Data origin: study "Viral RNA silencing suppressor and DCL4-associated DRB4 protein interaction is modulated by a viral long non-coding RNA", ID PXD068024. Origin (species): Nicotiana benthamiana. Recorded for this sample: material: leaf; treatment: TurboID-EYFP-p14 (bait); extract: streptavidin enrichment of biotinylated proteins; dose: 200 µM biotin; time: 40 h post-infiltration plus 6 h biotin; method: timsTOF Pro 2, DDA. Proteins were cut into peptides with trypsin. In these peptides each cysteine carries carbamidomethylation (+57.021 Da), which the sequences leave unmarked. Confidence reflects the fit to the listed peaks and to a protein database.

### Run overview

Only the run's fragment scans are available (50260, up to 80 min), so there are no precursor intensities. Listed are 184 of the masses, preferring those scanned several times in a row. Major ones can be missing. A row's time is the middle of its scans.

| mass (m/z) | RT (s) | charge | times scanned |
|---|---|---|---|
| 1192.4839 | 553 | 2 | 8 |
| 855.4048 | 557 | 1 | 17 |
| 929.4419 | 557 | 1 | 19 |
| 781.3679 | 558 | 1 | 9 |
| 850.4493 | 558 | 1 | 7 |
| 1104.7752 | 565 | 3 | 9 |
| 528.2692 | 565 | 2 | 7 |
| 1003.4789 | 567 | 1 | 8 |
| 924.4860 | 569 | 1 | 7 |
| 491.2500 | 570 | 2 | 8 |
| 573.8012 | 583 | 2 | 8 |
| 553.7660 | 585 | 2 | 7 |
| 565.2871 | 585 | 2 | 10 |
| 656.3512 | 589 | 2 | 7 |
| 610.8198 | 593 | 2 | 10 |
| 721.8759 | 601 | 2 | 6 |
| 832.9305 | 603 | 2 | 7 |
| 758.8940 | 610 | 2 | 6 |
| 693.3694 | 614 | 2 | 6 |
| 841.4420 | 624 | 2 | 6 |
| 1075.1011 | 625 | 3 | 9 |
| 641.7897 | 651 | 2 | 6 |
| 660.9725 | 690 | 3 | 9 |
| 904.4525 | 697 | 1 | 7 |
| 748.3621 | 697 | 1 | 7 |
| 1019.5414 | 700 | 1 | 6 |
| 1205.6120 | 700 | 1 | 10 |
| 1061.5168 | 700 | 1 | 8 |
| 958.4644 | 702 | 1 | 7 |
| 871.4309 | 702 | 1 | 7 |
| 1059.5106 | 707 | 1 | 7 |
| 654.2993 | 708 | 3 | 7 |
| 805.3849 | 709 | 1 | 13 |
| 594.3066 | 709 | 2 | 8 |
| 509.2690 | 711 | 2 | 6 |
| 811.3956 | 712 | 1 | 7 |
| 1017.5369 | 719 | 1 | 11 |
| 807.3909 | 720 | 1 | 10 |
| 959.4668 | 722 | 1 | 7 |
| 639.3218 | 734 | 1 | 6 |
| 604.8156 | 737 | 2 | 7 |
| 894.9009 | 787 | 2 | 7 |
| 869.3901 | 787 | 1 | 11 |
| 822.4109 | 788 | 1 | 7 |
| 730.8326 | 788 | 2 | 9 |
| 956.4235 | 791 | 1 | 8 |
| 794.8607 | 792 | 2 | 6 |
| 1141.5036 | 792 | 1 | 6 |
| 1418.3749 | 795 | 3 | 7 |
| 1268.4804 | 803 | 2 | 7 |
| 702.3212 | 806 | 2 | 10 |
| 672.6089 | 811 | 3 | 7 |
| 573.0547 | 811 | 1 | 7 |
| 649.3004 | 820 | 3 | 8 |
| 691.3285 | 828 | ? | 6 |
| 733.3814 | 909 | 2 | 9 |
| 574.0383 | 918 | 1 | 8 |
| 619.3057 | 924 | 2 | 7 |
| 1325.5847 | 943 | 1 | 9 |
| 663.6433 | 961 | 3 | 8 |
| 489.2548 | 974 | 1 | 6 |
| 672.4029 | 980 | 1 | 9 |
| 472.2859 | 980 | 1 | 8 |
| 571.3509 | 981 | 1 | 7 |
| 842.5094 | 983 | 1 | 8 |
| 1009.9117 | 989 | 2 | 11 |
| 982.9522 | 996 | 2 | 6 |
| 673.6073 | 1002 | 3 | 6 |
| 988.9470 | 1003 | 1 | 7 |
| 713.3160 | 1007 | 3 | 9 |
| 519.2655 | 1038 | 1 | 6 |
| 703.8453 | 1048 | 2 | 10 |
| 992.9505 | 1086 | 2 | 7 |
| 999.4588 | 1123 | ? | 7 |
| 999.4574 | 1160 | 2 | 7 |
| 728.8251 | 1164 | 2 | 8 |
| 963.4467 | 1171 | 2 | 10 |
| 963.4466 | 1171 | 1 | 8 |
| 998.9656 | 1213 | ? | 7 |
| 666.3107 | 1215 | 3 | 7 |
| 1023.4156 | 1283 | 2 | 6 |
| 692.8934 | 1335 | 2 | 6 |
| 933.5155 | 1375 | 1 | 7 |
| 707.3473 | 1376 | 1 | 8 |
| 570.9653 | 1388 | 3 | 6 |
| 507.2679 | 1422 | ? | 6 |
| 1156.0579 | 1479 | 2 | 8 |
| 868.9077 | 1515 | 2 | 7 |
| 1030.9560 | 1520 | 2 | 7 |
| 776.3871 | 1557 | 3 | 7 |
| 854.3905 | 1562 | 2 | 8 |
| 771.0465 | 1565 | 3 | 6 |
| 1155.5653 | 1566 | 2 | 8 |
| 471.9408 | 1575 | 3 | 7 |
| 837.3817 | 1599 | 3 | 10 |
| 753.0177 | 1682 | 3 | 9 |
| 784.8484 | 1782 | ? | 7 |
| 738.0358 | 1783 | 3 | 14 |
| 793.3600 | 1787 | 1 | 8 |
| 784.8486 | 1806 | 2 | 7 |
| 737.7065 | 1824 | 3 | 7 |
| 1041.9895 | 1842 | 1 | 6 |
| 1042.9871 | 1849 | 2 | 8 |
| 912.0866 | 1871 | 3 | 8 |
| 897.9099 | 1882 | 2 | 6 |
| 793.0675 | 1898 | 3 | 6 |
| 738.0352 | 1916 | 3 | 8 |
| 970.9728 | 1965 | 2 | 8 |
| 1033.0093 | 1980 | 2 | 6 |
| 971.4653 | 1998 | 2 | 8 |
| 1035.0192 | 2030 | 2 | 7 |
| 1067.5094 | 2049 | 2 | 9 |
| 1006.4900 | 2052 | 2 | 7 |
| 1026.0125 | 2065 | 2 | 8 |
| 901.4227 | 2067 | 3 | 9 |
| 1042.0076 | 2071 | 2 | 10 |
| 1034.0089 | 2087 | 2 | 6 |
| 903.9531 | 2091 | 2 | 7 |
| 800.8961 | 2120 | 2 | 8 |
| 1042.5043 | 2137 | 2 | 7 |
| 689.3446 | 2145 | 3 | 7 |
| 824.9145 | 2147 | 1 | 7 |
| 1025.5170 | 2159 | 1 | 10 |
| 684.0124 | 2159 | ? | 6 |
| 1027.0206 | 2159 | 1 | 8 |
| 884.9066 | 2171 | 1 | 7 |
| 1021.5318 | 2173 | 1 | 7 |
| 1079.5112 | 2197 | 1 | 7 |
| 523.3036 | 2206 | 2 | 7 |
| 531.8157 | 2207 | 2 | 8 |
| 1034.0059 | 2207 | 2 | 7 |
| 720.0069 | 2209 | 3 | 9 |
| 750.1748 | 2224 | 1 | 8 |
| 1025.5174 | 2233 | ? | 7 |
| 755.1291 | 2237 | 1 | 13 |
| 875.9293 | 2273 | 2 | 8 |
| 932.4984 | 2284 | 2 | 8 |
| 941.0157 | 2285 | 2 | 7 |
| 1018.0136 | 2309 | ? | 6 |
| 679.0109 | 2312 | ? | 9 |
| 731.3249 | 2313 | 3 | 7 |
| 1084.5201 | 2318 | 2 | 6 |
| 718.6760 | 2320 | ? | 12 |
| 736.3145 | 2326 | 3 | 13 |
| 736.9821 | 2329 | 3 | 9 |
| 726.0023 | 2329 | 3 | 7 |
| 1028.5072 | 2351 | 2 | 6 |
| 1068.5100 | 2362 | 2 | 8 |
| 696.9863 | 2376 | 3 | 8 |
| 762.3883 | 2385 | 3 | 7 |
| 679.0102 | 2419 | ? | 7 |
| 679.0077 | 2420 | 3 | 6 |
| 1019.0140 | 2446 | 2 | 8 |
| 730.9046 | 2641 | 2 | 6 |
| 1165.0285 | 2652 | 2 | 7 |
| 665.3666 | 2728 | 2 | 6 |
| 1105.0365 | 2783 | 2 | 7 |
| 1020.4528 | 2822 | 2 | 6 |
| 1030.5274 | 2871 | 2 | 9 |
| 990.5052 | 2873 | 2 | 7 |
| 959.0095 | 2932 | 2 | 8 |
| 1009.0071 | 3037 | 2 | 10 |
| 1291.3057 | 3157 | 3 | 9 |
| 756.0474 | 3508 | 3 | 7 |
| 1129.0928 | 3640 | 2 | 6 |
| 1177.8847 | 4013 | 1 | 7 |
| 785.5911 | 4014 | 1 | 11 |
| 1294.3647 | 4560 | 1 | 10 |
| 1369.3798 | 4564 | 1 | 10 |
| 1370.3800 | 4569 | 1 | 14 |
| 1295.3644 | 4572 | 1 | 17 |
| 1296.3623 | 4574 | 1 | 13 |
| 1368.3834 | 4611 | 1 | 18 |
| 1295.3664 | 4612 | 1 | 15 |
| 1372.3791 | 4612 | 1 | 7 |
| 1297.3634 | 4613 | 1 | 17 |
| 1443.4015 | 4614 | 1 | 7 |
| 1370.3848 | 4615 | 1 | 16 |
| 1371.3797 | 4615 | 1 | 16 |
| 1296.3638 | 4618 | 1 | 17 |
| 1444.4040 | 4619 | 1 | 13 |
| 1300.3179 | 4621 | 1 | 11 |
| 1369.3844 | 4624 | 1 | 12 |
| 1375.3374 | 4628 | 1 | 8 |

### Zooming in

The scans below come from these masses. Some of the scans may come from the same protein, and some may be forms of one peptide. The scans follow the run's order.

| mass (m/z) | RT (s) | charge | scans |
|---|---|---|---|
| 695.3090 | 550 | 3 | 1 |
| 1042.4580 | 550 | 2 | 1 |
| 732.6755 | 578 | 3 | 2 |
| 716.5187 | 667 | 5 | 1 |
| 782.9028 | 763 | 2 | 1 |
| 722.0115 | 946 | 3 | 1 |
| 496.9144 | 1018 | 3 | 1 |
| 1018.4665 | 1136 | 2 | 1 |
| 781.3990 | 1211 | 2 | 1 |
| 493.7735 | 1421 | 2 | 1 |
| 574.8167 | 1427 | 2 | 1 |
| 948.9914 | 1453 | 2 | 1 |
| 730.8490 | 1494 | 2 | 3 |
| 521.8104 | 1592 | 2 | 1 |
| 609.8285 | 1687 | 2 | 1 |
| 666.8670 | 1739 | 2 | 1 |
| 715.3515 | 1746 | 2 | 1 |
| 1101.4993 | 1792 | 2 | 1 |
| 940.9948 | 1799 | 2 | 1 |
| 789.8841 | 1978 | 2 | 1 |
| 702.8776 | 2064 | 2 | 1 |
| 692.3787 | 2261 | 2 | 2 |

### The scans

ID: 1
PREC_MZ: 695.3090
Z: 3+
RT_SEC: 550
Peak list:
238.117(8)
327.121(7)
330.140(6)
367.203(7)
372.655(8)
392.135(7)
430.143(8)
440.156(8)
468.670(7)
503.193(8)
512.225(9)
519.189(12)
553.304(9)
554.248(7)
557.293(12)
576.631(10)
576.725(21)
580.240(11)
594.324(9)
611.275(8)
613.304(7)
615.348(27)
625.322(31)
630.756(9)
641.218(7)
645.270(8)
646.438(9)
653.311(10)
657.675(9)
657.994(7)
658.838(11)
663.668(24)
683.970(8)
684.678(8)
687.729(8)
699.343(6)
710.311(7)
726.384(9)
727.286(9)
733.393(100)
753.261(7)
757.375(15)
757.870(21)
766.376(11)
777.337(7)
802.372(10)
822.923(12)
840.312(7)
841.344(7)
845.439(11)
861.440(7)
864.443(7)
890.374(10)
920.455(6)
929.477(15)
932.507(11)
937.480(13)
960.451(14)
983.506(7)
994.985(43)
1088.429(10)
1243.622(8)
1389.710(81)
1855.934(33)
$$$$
What it could be:
  AQEAMQSAGM[Dioxidation]DAQPVM[Oxidation]TAAK, probability 25%
  AQEAM[Dioxidation]QSAGMDAQPVM[Oxidation]TAAK, probability 10%
From: Calcium-sensing receptor (NbCAS, K7ZLE1, Nicotiana benthamiana), if the peptide is right
Assignments, taking the likeliest candidate: y7(2+) (367.203) | y7 (733.393) | y15(2+) (777.337) | y8 (861.440)

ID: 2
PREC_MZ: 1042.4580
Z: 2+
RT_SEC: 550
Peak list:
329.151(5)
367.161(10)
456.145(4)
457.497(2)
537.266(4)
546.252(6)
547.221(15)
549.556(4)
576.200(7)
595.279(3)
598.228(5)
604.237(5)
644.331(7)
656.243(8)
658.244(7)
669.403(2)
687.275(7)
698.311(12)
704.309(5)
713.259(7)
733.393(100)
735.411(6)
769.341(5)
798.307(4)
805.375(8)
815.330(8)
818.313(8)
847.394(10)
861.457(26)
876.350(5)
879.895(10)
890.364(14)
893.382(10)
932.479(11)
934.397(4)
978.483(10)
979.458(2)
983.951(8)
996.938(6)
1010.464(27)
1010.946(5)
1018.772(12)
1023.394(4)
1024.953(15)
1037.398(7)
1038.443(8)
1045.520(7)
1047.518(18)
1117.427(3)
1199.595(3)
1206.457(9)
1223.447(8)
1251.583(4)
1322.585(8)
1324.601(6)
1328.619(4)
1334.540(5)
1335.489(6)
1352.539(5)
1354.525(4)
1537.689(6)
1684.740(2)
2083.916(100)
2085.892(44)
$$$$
What it could be:
  AQEAM[Dioxidation]QSAGMDAQPVM[Oxidation]TAAK, probability 20%
  AQEAMQSAGM[Dioxidation]DAQPVM[Oxidation]TAAK, probability 15%
From: Calcium-sensing receptor (NbCAS, K7ZLE1, Nicotiana benthamiana), if the peptide is right
Assignments, taking the likeliest candidate: b3 (329.151) | y5 (537.266) | y7 (733.393) | y8 (861.457) | y9 (932.479) | y18-NH3(2+) (934.397) | prec-CH4SO(2+) (1010.464) | b10 (1037.398) | y10 (1047.518) | b12-NH3 (1206.457) | b12 (1223.447) | y16 (1684.740) | prec (2083.916)

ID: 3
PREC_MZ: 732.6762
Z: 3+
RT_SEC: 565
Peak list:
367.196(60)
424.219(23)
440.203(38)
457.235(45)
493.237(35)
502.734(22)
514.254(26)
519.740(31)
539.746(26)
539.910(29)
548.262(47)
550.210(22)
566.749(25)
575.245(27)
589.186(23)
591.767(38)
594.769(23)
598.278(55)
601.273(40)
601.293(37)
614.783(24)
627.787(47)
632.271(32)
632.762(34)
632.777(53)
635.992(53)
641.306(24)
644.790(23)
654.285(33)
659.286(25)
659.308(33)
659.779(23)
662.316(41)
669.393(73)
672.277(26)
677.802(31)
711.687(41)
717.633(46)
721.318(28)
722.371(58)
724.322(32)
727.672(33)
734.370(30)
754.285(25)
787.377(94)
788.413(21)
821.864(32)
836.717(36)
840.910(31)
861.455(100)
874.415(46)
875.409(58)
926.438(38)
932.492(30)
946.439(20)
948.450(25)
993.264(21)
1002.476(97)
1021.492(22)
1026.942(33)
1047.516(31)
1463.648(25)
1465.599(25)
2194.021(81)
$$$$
What it could be:
  KAQEAMQSAGM[Oxidation]DAQPVM[Oxidation]TAAK, probability 90%
From: Calcium-sensing receptor (NbCAS, K7ZLE1, Nicotiana benthamiana)
Assignments: y7(2+) (367.196) | b4 (457.235) | b11-NH3(2+) (566.749) | b11(2+) (575.245) | b12(2+) (632.762) | b6-H2O (641.306) | b13-H2O(2+) (659.286) | b6 (659.308) | b13-NH3(2+) (659.779) | y7-CH4SO (669.393) | b7 (787.377) | b16-NH3(2+) (821.864) | y8 (861.455) | b8 (874.415) | y9 (932.492) | b10 (1002.476) | y10 (1047.516) | b14 (1463.648)

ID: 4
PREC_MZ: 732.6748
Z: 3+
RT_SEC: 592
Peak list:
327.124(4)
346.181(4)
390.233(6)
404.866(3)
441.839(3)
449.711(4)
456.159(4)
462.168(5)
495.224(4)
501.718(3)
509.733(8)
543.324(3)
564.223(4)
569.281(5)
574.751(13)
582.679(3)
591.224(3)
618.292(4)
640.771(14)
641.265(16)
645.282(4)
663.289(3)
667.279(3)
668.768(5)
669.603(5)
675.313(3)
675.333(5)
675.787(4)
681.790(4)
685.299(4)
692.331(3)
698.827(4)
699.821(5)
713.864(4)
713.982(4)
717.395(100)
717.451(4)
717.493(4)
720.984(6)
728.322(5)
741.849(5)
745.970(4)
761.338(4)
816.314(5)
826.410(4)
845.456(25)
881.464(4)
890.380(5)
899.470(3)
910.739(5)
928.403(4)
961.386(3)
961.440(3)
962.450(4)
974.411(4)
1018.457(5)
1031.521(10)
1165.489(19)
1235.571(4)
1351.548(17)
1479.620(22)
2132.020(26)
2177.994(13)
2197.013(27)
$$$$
What it could be:
  KAQEAM[Oxidation]QSAGM[Oxidation]DAQPVMTAAK, probability 90%
From: Calcium-sensing receptor (NbCAS, K7ZLE1, Nicotiana benthamiana)
Assignments: y4 (390.233) | int(M[Oxidation]DAQ) (462.168) | b10(2+) (509.733) | y12(2+) (618.292) | b12(2+) (640.771) | b13-H2O(2+) (667.279) | b6 (675.313) | y7 (717.395) | b8-CH4SO (826.410) | y8 (845.456) | y9-NH3 (899.470) | b9 (961.440) | b10 (1018.457) | y10 (1031.521) | b11 (1165.489) | y12 (1235.571) | b13 (1351.548) | b14 (1479.620)

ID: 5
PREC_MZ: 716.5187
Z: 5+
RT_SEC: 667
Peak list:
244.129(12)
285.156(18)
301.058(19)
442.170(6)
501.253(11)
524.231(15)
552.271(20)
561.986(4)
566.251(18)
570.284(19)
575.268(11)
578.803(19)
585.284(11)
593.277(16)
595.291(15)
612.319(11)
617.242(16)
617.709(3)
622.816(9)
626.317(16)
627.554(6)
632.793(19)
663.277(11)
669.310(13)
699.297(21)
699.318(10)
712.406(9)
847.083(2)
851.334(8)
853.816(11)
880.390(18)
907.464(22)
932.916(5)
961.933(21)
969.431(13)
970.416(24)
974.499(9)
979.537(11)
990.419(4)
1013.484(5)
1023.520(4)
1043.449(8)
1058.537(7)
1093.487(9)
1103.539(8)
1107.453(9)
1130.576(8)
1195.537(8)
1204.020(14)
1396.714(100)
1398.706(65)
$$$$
What it could be: unassigned

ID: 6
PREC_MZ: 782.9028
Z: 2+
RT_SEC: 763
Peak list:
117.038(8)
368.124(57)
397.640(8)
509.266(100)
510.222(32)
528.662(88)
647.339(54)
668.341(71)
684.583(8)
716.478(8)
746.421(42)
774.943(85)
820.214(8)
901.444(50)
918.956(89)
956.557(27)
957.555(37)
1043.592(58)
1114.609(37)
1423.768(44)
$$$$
What it could be:
  SYAEASPLVETNKR, probability 90%
From: Chromodomain-helicase-DNA-binding protein 1 isoform X1 (LOC104213245, A0A1U7V3P4, Nicotiana sylvestris)
Assignments: y6 (746.421) | y8 (956.557) | y9 (1043.592) | y10 (1114.609)

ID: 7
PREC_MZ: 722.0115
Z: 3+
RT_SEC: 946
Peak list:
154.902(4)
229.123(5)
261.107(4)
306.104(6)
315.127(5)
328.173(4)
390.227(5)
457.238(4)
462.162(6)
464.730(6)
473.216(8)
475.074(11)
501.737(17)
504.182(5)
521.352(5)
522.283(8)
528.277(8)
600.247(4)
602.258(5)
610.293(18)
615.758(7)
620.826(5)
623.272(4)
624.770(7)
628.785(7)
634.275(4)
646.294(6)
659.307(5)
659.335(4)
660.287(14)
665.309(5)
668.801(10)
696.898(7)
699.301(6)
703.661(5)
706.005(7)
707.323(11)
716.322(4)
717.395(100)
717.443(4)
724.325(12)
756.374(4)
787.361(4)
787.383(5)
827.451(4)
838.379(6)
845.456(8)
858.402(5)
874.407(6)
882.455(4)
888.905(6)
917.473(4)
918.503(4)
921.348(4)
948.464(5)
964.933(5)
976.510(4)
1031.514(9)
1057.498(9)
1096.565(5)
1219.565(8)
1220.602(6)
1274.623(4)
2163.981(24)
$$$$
Relative to scan 4, this peptide measures about 31.99 Da lighter. The peaks in common include scan 4's y4, y7, y8 and y10. Moved by the same mass, divided by the ion's charge: that scan's b12(2+) to 624.770.
What it could be:
  KAQEAMQSAGMDAQPVMTAAK, probability 99%
From: Calcium-sensing receptor (NbCAS, K7ZLE1, Nicotiana benthamiana)
Assignments: b4(2+) (229.123) | int(DAQ) (315.127) | y4 (390.227) | b4 (457.238) | b10(2+) (501.737) | b5 (528.277) | y12(2+) (610.293) | b12-H2O(2+) (615.758) | b12(2+) (624.770) | b6 (659.307) | b13(2+) (660.287) | y7 (717.395) | b14(2+) (724.325) | b7 (787.383) | y8-H2O (827.451) | y8 (845.456) | b8 (874.407) | b19-H2O(2+) (964.933) | y10 (1031.514) | y12 (1219.565)

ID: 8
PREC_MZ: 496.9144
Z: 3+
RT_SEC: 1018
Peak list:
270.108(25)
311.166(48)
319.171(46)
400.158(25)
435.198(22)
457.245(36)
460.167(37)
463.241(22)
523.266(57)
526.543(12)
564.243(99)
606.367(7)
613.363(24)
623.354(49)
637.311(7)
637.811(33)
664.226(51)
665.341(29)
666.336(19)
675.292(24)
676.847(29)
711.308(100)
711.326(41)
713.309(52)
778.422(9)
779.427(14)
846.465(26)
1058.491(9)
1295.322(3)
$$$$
What it could be:
  HKQEAALFEEMR, probability 90%
From: Signal recognition particle 54 kDa protein (LOC104231836, A0A1U7X8E1, Nicotiana sylvestris)
Assignments: y3 (435.198) | b8(2+) (463.241) | b4 (523.266) | y4 (564.243) | b6 (665.341) | y5 (711.308) | b7 (778.422)

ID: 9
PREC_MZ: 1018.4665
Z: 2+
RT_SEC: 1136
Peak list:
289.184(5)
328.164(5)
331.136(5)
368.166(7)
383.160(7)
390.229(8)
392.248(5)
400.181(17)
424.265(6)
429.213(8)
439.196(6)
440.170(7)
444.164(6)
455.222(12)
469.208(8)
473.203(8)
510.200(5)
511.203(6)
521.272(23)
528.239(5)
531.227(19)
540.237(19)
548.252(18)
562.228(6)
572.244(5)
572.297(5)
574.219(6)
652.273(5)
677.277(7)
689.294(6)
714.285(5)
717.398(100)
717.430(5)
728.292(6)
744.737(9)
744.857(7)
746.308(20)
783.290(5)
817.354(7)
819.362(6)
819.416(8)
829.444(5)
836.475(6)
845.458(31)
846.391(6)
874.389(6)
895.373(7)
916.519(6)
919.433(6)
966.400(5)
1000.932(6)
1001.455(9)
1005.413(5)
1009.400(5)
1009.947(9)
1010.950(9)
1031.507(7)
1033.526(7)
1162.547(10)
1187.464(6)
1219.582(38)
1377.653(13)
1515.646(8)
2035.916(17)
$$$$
Relative to scan 7, the neutral mass is about 128.09 Da lighter. The peaks in common include that scan's y4, y7, y8, y10 and y12. Moved by the same mass: scan 7's b5 to 400.181 (b4 here), b8 to 746.308 (b7 here).
What it could be:
  AQEAMQSAGMDAQPVMTAAK, probability 99%
From: Calcium-sensing receptor (NbCAS, K7ZLE1, Nicotiana benthamiana)
Assignments: y3 (289.184) | b4-NH3 (383.160) | y4 (390.229) | b4 (400.181) | int(PVMT) (429.213) | y5 (521.272) | b5 (531.227) | y7 (717.398) | b7-H2O (728.292) | y15-NH3(2+) (744.857) | b7 (746.308) | b8 (817.354) | y8 (845.458) | b9 (874.389) | b10 (1005.413) | prec-NH3(2+) (1009.947) | y10 (1031.507) | y11 (1162.547) | y12 (1219.582) | y14 (1377.653) | b15 (1515.646) | prec (2035.916)

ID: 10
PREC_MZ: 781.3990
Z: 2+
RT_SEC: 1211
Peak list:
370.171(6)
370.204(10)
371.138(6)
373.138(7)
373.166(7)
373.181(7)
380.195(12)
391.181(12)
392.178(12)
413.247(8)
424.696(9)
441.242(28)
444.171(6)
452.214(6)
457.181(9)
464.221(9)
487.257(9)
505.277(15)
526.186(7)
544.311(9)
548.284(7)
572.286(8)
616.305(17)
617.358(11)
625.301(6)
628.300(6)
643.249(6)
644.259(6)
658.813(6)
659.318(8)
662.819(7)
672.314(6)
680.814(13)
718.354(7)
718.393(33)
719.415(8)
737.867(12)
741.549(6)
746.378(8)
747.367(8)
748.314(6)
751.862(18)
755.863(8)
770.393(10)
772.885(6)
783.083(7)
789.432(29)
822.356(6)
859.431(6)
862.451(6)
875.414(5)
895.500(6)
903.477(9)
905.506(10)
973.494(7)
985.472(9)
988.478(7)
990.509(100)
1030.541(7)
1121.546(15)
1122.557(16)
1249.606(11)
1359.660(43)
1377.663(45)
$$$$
What it could be:
  ALQQMSNATIIDEK, probability 99%
From: Signal recognition particle 54 kDa protein (LOC104231836, A0A1U7X8E1, Nicotiana sylvestris)
Assignments: int(LQQ) (370.204) | y3-H2O (373.166) | y3 (391.181) | a4 (413.247) | b4 (441.242) | b5 (572.286) | y11-H2O(2+) (616.305) | y11(2+) (625.301) | b6 (659.318) | y12-NH3(2+) (680.814) | y6 (718.393) | prec-NH3(2+) (772.885) | y7 (789.432) | y8 (903.477) | y9-NH3 (973.494) | y9 (990.509) | y10 (1121.546) | y10 13C (1122.557) | y11 (1249.606) | y12-H2O (1359.660) | y12 (1377.663)

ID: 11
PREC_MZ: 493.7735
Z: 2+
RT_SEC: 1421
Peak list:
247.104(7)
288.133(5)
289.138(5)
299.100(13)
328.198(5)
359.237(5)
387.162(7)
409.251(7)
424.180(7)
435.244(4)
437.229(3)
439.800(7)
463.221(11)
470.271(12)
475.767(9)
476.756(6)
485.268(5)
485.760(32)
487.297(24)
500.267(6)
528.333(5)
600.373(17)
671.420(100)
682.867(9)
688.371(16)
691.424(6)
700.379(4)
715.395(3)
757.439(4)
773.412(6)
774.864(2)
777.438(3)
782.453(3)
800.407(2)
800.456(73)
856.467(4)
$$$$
What it could be:
  WEAIQAIR, probability 99%
From: non-specific serine/threonine protein kinase (LOC104224139, A0A1U7W5Y6, Nicotiana sylvestris)
Assignments: a2 (288.133) | y3 (359.237) | b3 (387.162) | y4-NH3 (470.271) | prec-NH3(2+) (485.268) | y4 (487.297) | y5 (600.373) | y6 (671.420) | y7-H2O (782.453) | y7 (800.456)

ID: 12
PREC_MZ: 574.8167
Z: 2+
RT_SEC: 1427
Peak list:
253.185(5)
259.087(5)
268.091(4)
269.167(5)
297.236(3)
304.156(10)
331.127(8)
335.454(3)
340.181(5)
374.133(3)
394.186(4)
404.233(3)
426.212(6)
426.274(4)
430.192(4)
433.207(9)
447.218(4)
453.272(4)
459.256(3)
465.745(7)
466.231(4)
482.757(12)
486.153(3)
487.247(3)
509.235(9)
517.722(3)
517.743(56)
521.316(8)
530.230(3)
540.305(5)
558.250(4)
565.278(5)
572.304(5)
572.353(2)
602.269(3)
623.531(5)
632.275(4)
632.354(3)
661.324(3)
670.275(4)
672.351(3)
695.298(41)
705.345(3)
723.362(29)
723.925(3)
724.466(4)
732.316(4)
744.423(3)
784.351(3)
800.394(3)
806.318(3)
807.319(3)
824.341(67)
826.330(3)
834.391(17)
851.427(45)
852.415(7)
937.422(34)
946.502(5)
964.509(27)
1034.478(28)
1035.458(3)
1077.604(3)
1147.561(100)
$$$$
What it could be:
  ALLQSDVQFK, probability 98%
From: Signal recognition particle 54 kDa protein (LOC104231836, A0A1U7X8E1, Nicotiana sylvestris)
Assignments: int(QSD) (331.127) | y7(2+) (426.212) | b4 (426.274) | int(QSDV) (430.192) | y8(2+) (482.757) | y4 (521.316) | y6-H2O (705.345) | y6 (723.362) | y7-NH3 (834.391) | y7 (851.427) | y8-H2O (946.502) | y8 (964.509) | y9 (1077.604)
Likely interfering peptide: IPLEFDEER, 2+, precursor 574.28. Ions: y3 (433.207) | b4 (453.272) | y5 (695.298) | y6 (824.341) | y7 (937.422) | y8 (1034.478)

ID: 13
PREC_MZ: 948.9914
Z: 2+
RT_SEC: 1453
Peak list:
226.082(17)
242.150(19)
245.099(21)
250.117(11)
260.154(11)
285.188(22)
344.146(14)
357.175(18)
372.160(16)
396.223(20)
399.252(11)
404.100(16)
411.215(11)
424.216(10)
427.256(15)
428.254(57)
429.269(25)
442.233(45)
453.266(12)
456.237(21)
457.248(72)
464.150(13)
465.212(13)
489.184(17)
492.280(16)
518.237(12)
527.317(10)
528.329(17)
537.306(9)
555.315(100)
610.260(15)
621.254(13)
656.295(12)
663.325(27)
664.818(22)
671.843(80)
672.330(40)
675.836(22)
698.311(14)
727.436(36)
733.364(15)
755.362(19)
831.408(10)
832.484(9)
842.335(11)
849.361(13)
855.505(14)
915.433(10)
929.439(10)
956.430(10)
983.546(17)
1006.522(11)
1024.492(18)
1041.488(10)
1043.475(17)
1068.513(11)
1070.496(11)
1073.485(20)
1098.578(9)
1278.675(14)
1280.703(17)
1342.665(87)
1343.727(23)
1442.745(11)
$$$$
What it could be:
  IQDVVPM[Oxidation]DQQPELLQK, probability 99%
From: Signal recognition particle 54 kDa protein (LOC104231836, A0A1U7X8E1, Nicotiana sylvestris)
Assignments: b2 (242.150) | b3 (357.175) | int(QDVV) (442.233) | y8(2+) (492.280) | a5 (527.317) | b5-H2O (537.306) | b5 (555.315) | y11-NH3(2+) (663.325) | y11(2+) (671.843) | y6 (727.436) | y7 (855.505) | y8 (983.546) | y9 (1098.578) | y11-CH4SO (1278.675) | y11 (1342.665)

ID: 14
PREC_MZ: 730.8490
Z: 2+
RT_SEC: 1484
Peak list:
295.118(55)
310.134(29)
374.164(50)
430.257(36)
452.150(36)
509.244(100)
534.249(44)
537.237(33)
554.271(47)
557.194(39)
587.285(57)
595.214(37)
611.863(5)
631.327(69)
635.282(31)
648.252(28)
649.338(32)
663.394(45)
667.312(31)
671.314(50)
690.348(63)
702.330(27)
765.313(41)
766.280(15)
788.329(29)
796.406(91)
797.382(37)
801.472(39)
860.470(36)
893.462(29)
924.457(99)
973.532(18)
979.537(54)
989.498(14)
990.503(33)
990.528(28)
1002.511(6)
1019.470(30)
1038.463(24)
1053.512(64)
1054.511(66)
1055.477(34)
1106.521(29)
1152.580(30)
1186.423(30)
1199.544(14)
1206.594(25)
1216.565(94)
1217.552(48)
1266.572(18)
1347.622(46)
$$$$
What it could be:
  IMYEQFQNM[Oxidation]LK, probability 99%
From: Signal recognition particle 54 kDa protein (LOC104231836, A0A1U7X8E1, Nicotiana sylvestris)
Assignments: a4 (509.244) | b4 (537.237) | y5 (649.338) | y6 (796.406) | y7-CH4SO (860.470) | y7 (924.457) | y8 (1053.512) | y8 13C (1054.511) | y9-CH4SO (1152.580) | y9-NH3 (1199.544) | y9 (1216.565) | y10 (1347.622)

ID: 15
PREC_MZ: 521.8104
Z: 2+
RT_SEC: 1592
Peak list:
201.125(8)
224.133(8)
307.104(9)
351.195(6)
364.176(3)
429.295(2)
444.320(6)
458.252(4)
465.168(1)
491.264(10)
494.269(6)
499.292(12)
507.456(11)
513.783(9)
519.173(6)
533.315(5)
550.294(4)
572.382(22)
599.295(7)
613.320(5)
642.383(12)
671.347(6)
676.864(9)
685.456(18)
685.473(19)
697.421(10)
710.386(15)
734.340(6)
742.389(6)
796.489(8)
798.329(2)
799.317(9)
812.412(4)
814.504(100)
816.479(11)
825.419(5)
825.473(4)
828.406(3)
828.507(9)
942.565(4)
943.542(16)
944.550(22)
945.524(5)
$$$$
What it could be:
  VEELQLLAK, probability 99%
From: Chromodomain-helicase-DNA-binding protein 1 isoform X1 (LOC104213245, A0A1U7V3P4, Nicotiana sylvestris)
Assignments: a2 (201.125) | y4 (444.320) | y5 (572.382) | b5 (599.295) | y6 (685.456) | y7-H2O (796.489) | y7 (814.504) | b7 (825.473) | y8 (943.542)

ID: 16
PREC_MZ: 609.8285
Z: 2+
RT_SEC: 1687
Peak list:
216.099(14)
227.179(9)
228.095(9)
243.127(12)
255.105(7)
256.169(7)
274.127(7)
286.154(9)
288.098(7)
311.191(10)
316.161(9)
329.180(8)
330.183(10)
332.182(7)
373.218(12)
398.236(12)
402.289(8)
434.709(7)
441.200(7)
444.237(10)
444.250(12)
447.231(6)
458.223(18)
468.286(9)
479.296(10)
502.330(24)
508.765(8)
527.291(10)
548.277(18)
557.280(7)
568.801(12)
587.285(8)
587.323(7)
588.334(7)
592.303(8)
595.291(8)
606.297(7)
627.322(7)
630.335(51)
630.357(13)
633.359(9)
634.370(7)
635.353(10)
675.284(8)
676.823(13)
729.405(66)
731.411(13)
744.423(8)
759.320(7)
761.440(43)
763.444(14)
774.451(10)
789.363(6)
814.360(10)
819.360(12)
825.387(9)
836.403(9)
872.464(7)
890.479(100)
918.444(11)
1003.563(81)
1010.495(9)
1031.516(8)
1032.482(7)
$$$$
What it could be:
  SQLEQMTLLR, probability 90%
From: Myosin-13 isoform X1 (LOC104246763, A0A1U7YNX8, Nicotiana sylvestris)
Assignments: b2 (216.099) | b3 (329.180) | b4-NH3 (441.200) | b4 (458.223) | y4 (502.330) | y6 (761.440) | y7-H2O (872.464) | y7 (890.479) | y8 (1003.563)

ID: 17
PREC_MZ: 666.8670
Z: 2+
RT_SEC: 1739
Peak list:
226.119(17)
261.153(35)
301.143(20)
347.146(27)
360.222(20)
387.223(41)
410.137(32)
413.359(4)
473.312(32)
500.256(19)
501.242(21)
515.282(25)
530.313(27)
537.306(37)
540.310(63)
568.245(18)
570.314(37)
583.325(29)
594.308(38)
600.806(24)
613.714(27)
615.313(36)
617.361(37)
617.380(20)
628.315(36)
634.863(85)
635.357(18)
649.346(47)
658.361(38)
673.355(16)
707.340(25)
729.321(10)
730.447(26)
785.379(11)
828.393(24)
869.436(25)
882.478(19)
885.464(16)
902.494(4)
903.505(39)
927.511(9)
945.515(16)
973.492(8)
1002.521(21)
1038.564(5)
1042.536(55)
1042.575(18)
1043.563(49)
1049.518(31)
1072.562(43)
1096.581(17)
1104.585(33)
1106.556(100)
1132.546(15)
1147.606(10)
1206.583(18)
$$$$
What it could be:
  LLGM[Oxidation]GDLSGLVNK, probability 99%
From: Signal recognition particle 54 kDa protein (LOC104231836, A0A1U7X8E1, Nicotiana sylvestris)
Assignments: y2 (261.153) | y3 (360.222) | y4 (473.312) | y6 (617.361) | prec-CH4SO(2+) (634.863) | prec-NH3(2+) (658.361) | y7 (730.447) | b8-H2O (785.379) | y9-NH3 (885.464) | y9 (902.494) | b10 (973.492) | y10 (1049.518) | b11 (1072.562) | y11 (1106.556)

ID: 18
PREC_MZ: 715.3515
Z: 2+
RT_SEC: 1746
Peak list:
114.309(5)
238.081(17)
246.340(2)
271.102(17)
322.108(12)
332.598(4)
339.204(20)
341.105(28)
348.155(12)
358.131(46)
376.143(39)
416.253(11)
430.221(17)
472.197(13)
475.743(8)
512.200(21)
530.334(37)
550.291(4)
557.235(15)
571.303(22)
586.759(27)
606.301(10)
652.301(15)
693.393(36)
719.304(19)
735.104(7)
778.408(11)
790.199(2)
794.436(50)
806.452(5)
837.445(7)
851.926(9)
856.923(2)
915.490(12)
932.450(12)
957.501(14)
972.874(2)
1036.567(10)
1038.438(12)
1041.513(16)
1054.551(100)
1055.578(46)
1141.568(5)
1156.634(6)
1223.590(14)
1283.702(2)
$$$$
What it could be:
  SGGSSPYTYLELR, probability 99%
From: OTU domain-containing protein 6B-like (LOC104233476, A0A1U7X2W0, Nicotiana sylvestris)
Assignments: b4-H2O (271.102) | int(SPY) (348.155) | b5-H2O (358.131) | b5 (376.143) | y4 (530.334) | y9(2+) (571.303) | y10-NH3(2+) (606.301) | y5 (693.393) | b8-H2O (719.304) | y6 (794.436) | y7 (957.501) | y8 (1054.551) | y9 (1141.568)

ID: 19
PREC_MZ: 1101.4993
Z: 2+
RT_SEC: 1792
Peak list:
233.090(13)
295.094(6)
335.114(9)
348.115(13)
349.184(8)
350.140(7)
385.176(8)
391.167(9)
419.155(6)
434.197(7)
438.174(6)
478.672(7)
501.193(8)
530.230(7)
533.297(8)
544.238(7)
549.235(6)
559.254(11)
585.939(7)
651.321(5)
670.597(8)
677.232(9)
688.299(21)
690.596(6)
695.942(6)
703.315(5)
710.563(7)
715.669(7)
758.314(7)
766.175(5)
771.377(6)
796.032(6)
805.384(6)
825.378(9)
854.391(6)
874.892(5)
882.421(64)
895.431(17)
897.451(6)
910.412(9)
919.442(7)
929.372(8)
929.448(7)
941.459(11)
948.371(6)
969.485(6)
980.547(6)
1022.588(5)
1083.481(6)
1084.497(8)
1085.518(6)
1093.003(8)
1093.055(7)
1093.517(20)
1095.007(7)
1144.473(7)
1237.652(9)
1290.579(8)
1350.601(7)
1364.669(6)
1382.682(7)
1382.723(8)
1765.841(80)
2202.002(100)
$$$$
What it could be: unassigned

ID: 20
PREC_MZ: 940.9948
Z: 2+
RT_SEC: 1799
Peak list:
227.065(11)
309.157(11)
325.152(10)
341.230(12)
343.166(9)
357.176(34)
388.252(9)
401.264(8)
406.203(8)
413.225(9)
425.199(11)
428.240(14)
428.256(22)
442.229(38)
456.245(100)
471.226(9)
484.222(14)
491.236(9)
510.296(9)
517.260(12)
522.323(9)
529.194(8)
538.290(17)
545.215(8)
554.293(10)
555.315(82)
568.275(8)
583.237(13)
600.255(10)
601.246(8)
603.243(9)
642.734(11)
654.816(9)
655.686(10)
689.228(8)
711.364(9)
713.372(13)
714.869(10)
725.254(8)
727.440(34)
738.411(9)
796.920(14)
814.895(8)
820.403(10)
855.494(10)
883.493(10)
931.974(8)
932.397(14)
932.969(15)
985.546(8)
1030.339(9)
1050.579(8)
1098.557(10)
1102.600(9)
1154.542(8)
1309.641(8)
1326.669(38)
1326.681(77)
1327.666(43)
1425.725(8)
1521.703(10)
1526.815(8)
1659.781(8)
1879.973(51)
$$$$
Against scan 13, this peptide measures about 15.99 Da lighter. Recurring here: that scan's b3, b5, y6, y7 and y9. Shifted by that mass: that scan's y11 to 1326.669.
What it could be:
  IQDVVPMDQQPELLQK, probability 90%
From: Signal recognition particle 54 kDa protein (LOC104231836, A0A1U7X8E1, Nicotiana sylvestris)
Assignments: b3 (357.176) | y3 (388.252) | int(QDVV) (442.229) | b4 (456.245) | b5-NH3 (538.290) | b5 (555.315) | y12(2+) (713.372) | y6 (727.440) | y7 (855.494) | prec-H2O(2+) (931.974) | y9 (1098.557) | b10 (1154.542) | y11-NH3 (1309.641) | y11 (1326.669) | y11 13C (1327.666) | y12 (1425.725)

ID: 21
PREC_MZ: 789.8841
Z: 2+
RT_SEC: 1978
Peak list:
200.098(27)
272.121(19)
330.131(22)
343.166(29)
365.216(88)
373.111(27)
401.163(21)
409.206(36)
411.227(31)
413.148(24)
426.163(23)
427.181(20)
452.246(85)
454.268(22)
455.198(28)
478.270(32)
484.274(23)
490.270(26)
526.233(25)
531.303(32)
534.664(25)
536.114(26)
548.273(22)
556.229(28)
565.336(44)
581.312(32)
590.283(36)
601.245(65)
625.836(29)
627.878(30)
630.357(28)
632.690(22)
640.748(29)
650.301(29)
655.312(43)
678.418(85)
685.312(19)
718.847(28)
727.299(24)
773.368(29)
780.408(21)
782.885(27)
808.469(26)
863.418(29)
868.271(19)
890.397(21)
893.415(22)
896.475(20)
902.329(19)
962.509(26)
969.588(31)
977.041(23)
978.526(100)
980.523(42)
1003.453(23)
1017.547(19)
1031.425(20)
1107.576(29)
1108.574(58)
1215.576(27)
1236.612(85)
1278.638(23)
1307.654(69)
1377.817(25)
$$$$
What it could be:
  AAEAEEGNELLSAFK, probability 99%
From: Chromodomain-helicase-DNA-binding protein 1 isoform X1 (LOC104213245, A0A1U7V3P4, Nicotiana sylvestris)
Assignments: b3 (272.121) | int(EAE) (330.131) | b4 (343.166) | y3 (365.216) | y4 (452.246) | y5 (565.336) | b6 (601.245) | y6 (678.418) | y13(2+) (718.847) | y9 (978.526) | y10 (1107.576) | y11 (1236.612) | y12 (1307.654)

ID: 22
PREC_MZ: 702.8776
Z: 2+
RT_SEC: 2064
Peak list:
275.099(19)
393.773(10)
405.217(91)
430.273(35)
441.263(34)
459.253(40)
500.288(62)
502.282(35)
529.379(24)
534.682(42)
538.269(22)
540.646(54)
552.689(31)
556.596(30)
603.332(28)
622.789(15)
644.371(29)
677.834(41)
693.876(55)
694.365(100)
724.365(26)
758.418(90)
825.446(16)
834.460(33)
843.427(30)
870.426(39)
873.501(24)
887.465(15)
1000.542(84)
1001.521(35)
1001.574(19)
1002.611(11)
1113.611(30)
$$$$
What it could be:
  QYLLENVDALAR, probability 99%
From: Thioredoxin-like protein HCF164, chloroplastic (LOC104227986, A0A1U7WVG0, Nicotiana sylvestris)
Assignments: b2-NH3 (275.099) | b3 (405.217) | y4 (430.273) | b4-H2O (500.288) | y6 (644.371) | prec-H2O(2+) (693.876) | prec-NH3(2+) (694.365) | y7 (758.418) | b7-NH3 (843.427) | y8-NH3 (870.426) | y8 (887.465) | y9 (1000.542) | y10 (1113.611)

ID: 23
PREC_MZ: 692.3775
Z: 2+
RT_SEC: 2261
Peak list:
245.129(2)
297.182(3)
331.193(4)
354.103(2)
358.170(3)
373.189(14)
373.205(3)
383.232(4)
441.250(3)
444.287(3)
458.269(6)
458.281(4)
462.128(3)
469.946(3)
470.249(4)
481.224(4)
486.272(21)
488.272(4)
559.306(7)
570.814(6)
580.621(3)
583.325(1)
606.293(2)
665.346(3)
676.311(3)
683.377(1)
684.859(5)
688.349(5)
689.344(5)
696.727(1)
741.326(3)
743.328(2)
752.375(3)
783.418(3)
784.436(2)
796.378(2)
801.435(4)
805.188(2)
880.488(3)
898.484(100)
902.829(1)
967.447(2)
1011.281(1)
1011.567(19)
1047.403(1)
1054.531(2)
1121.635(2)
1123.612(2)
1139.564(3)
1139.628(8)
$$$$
What it could be:
  MIQIPLEDLPSK, probability 99%
From: Calcium-sensing receptor (NbCAS, K7ZLE1, Nicotiana benthamiana)
Assignments: b2 (245.129) | y3 (331.193) | b3 (373.189) | a4 (458.281) | b4 (486.272) | y5 (559.306) | b5 (583.325) | int(PLEDLP) (665.346) | prec-H2O(2+) (683.377) | y6 (688.349) | y7-H2O (783.418) | y7 (801.435) | y8 (898.484) | y9 (1011.567) | y10 (1139.628)

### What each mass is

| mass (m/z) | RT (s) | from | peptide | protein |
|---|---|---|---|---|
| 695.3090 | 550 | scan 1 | AQEAMQSAGM[Dioxidation]DAQPVM[Oxidation]TAAK (only a guess) | NbCAS, if the peptide is right |
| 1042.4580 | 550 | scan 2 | AQEAM[Dioxidation]QSAGMDAQPVM[Oxidation]TAAK (only a guess) | NbCAS, if the peptide is right |
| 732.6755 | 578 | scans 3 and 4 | KAQEAM[Oxidation]QSAGM[Oxidation]DAQPVMTAAK | NbCAS |
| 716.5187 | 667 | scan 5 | unlabelled | - |
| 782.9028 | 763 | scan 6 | SYAEASPLVETNKR | Chromodomain-helicase-DNA-binding protein 1 isoform X1 (A0A1U7V3P4) |
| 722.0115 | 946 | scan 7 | KAQEAMQSAGMDAQPVMTAAK | NbCAS |
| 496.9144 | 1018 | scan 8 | HKQEAALFEEMR | Signal recognition particle 54 kDa protein (A0A1U7X8E1) |
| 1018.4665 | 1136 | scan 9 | AQEAMQSAGMDAQPVMTAAK | NbCAS |
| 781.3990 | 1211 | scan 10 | ALQQMSNATIIDEK | Signal recognition particle 54 kDa protein (A0A1U7X8E1) |
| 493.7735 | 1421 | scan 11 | WEAIQAIR | non-specific serine/threonine protein kinase (A0A1U7W5Y6) |
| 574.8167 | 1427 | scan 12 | ALLQSDVQFK | Signal recognition particle 54 kDa protein (A0A1U7X8E1) |
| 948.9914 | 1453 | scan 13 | IQDVVPM[Oxidation]DQQPELLQK | Signal recognition particle 54 kDa protein (A0A1U7X8E1) |
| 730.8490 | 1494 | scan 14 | IMYEQFQNM[Oxidation]LK | Signal recognition particle 54 kDa protein (A0A1U7X8E1) |
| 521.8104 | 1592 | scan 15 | VEELQLLAK | Chromodomain-helicase-DNA-binding protein 1 isoform X1 (A0A1U7V3P4) |
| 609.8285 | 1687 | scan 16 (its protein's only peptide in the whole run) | SQLEQMTLLR | Myosin-13 isoform X1 (A0A1U7YNX8) (rests on one peptide) |
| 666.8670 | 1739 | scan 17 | LLGM[Oxidation]GDLSGLVNK | Signal recognition particle 54 kDa protein (A0A1U7X8E1) |
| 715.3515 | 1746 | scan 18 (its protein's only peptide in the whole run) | SGGSSPYTYLELR | OTU domain-containing protein 6B-like (A0A1U7X2W0) (rests on one peptide) |
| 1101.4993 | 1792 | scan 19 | unlabelled | - |
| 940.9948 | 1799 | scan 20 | IQDVVPMDQQPELLQK | Signal recognition particle 54 kDa protein (A0A1U7X8E1) |
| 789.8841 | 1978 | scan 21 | AAEAEEGNELLSAFK | Chromodomain-helicase-DNA-binding protein 1 isoform X1 (A0A1U7V3P4) |
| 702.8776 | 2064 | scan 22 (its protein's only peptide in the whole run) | QYLLENVDALAR | Thioredoxin-like protein HCF164, chloroplastic (A0A1U7WVG0) (rests on one peptide) |
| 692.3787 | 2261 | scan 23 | MIQIPLEDLPSK | NbCAS |

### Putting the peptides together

- Scans 3, 4, 7, 9 and 23: 3 peptides of Calcium-sensing receptor (NbCAS, K7ZLE1, Nicotiana benthamiana). These scans cover residues 140-160 and 268-279 of its 394 residues. Scans 1 and 2 may belong here too.
- Scans 6, 15 and 21: 3 peptides of Chromodomain-helicase-DNA-binding protein 1 isoform X1 (LOC104213245, A0A1U7V3P4, Nicotiana sylvestris). These scans cover residues 1126-1140, 1180-1193 and 1316-1324 of its 1709 residues.
- Scans 8, 10, 12, 13, 14, 17 and 20: 6 peptides of Signal recognition particle 54 kDa protein (LOC104231836, A0A1U7X8E1, Nicotiana sylvestris). These scans cover residues 13-26, 38-47, 195-206, 294-322 and 332-342 of its 494 residues.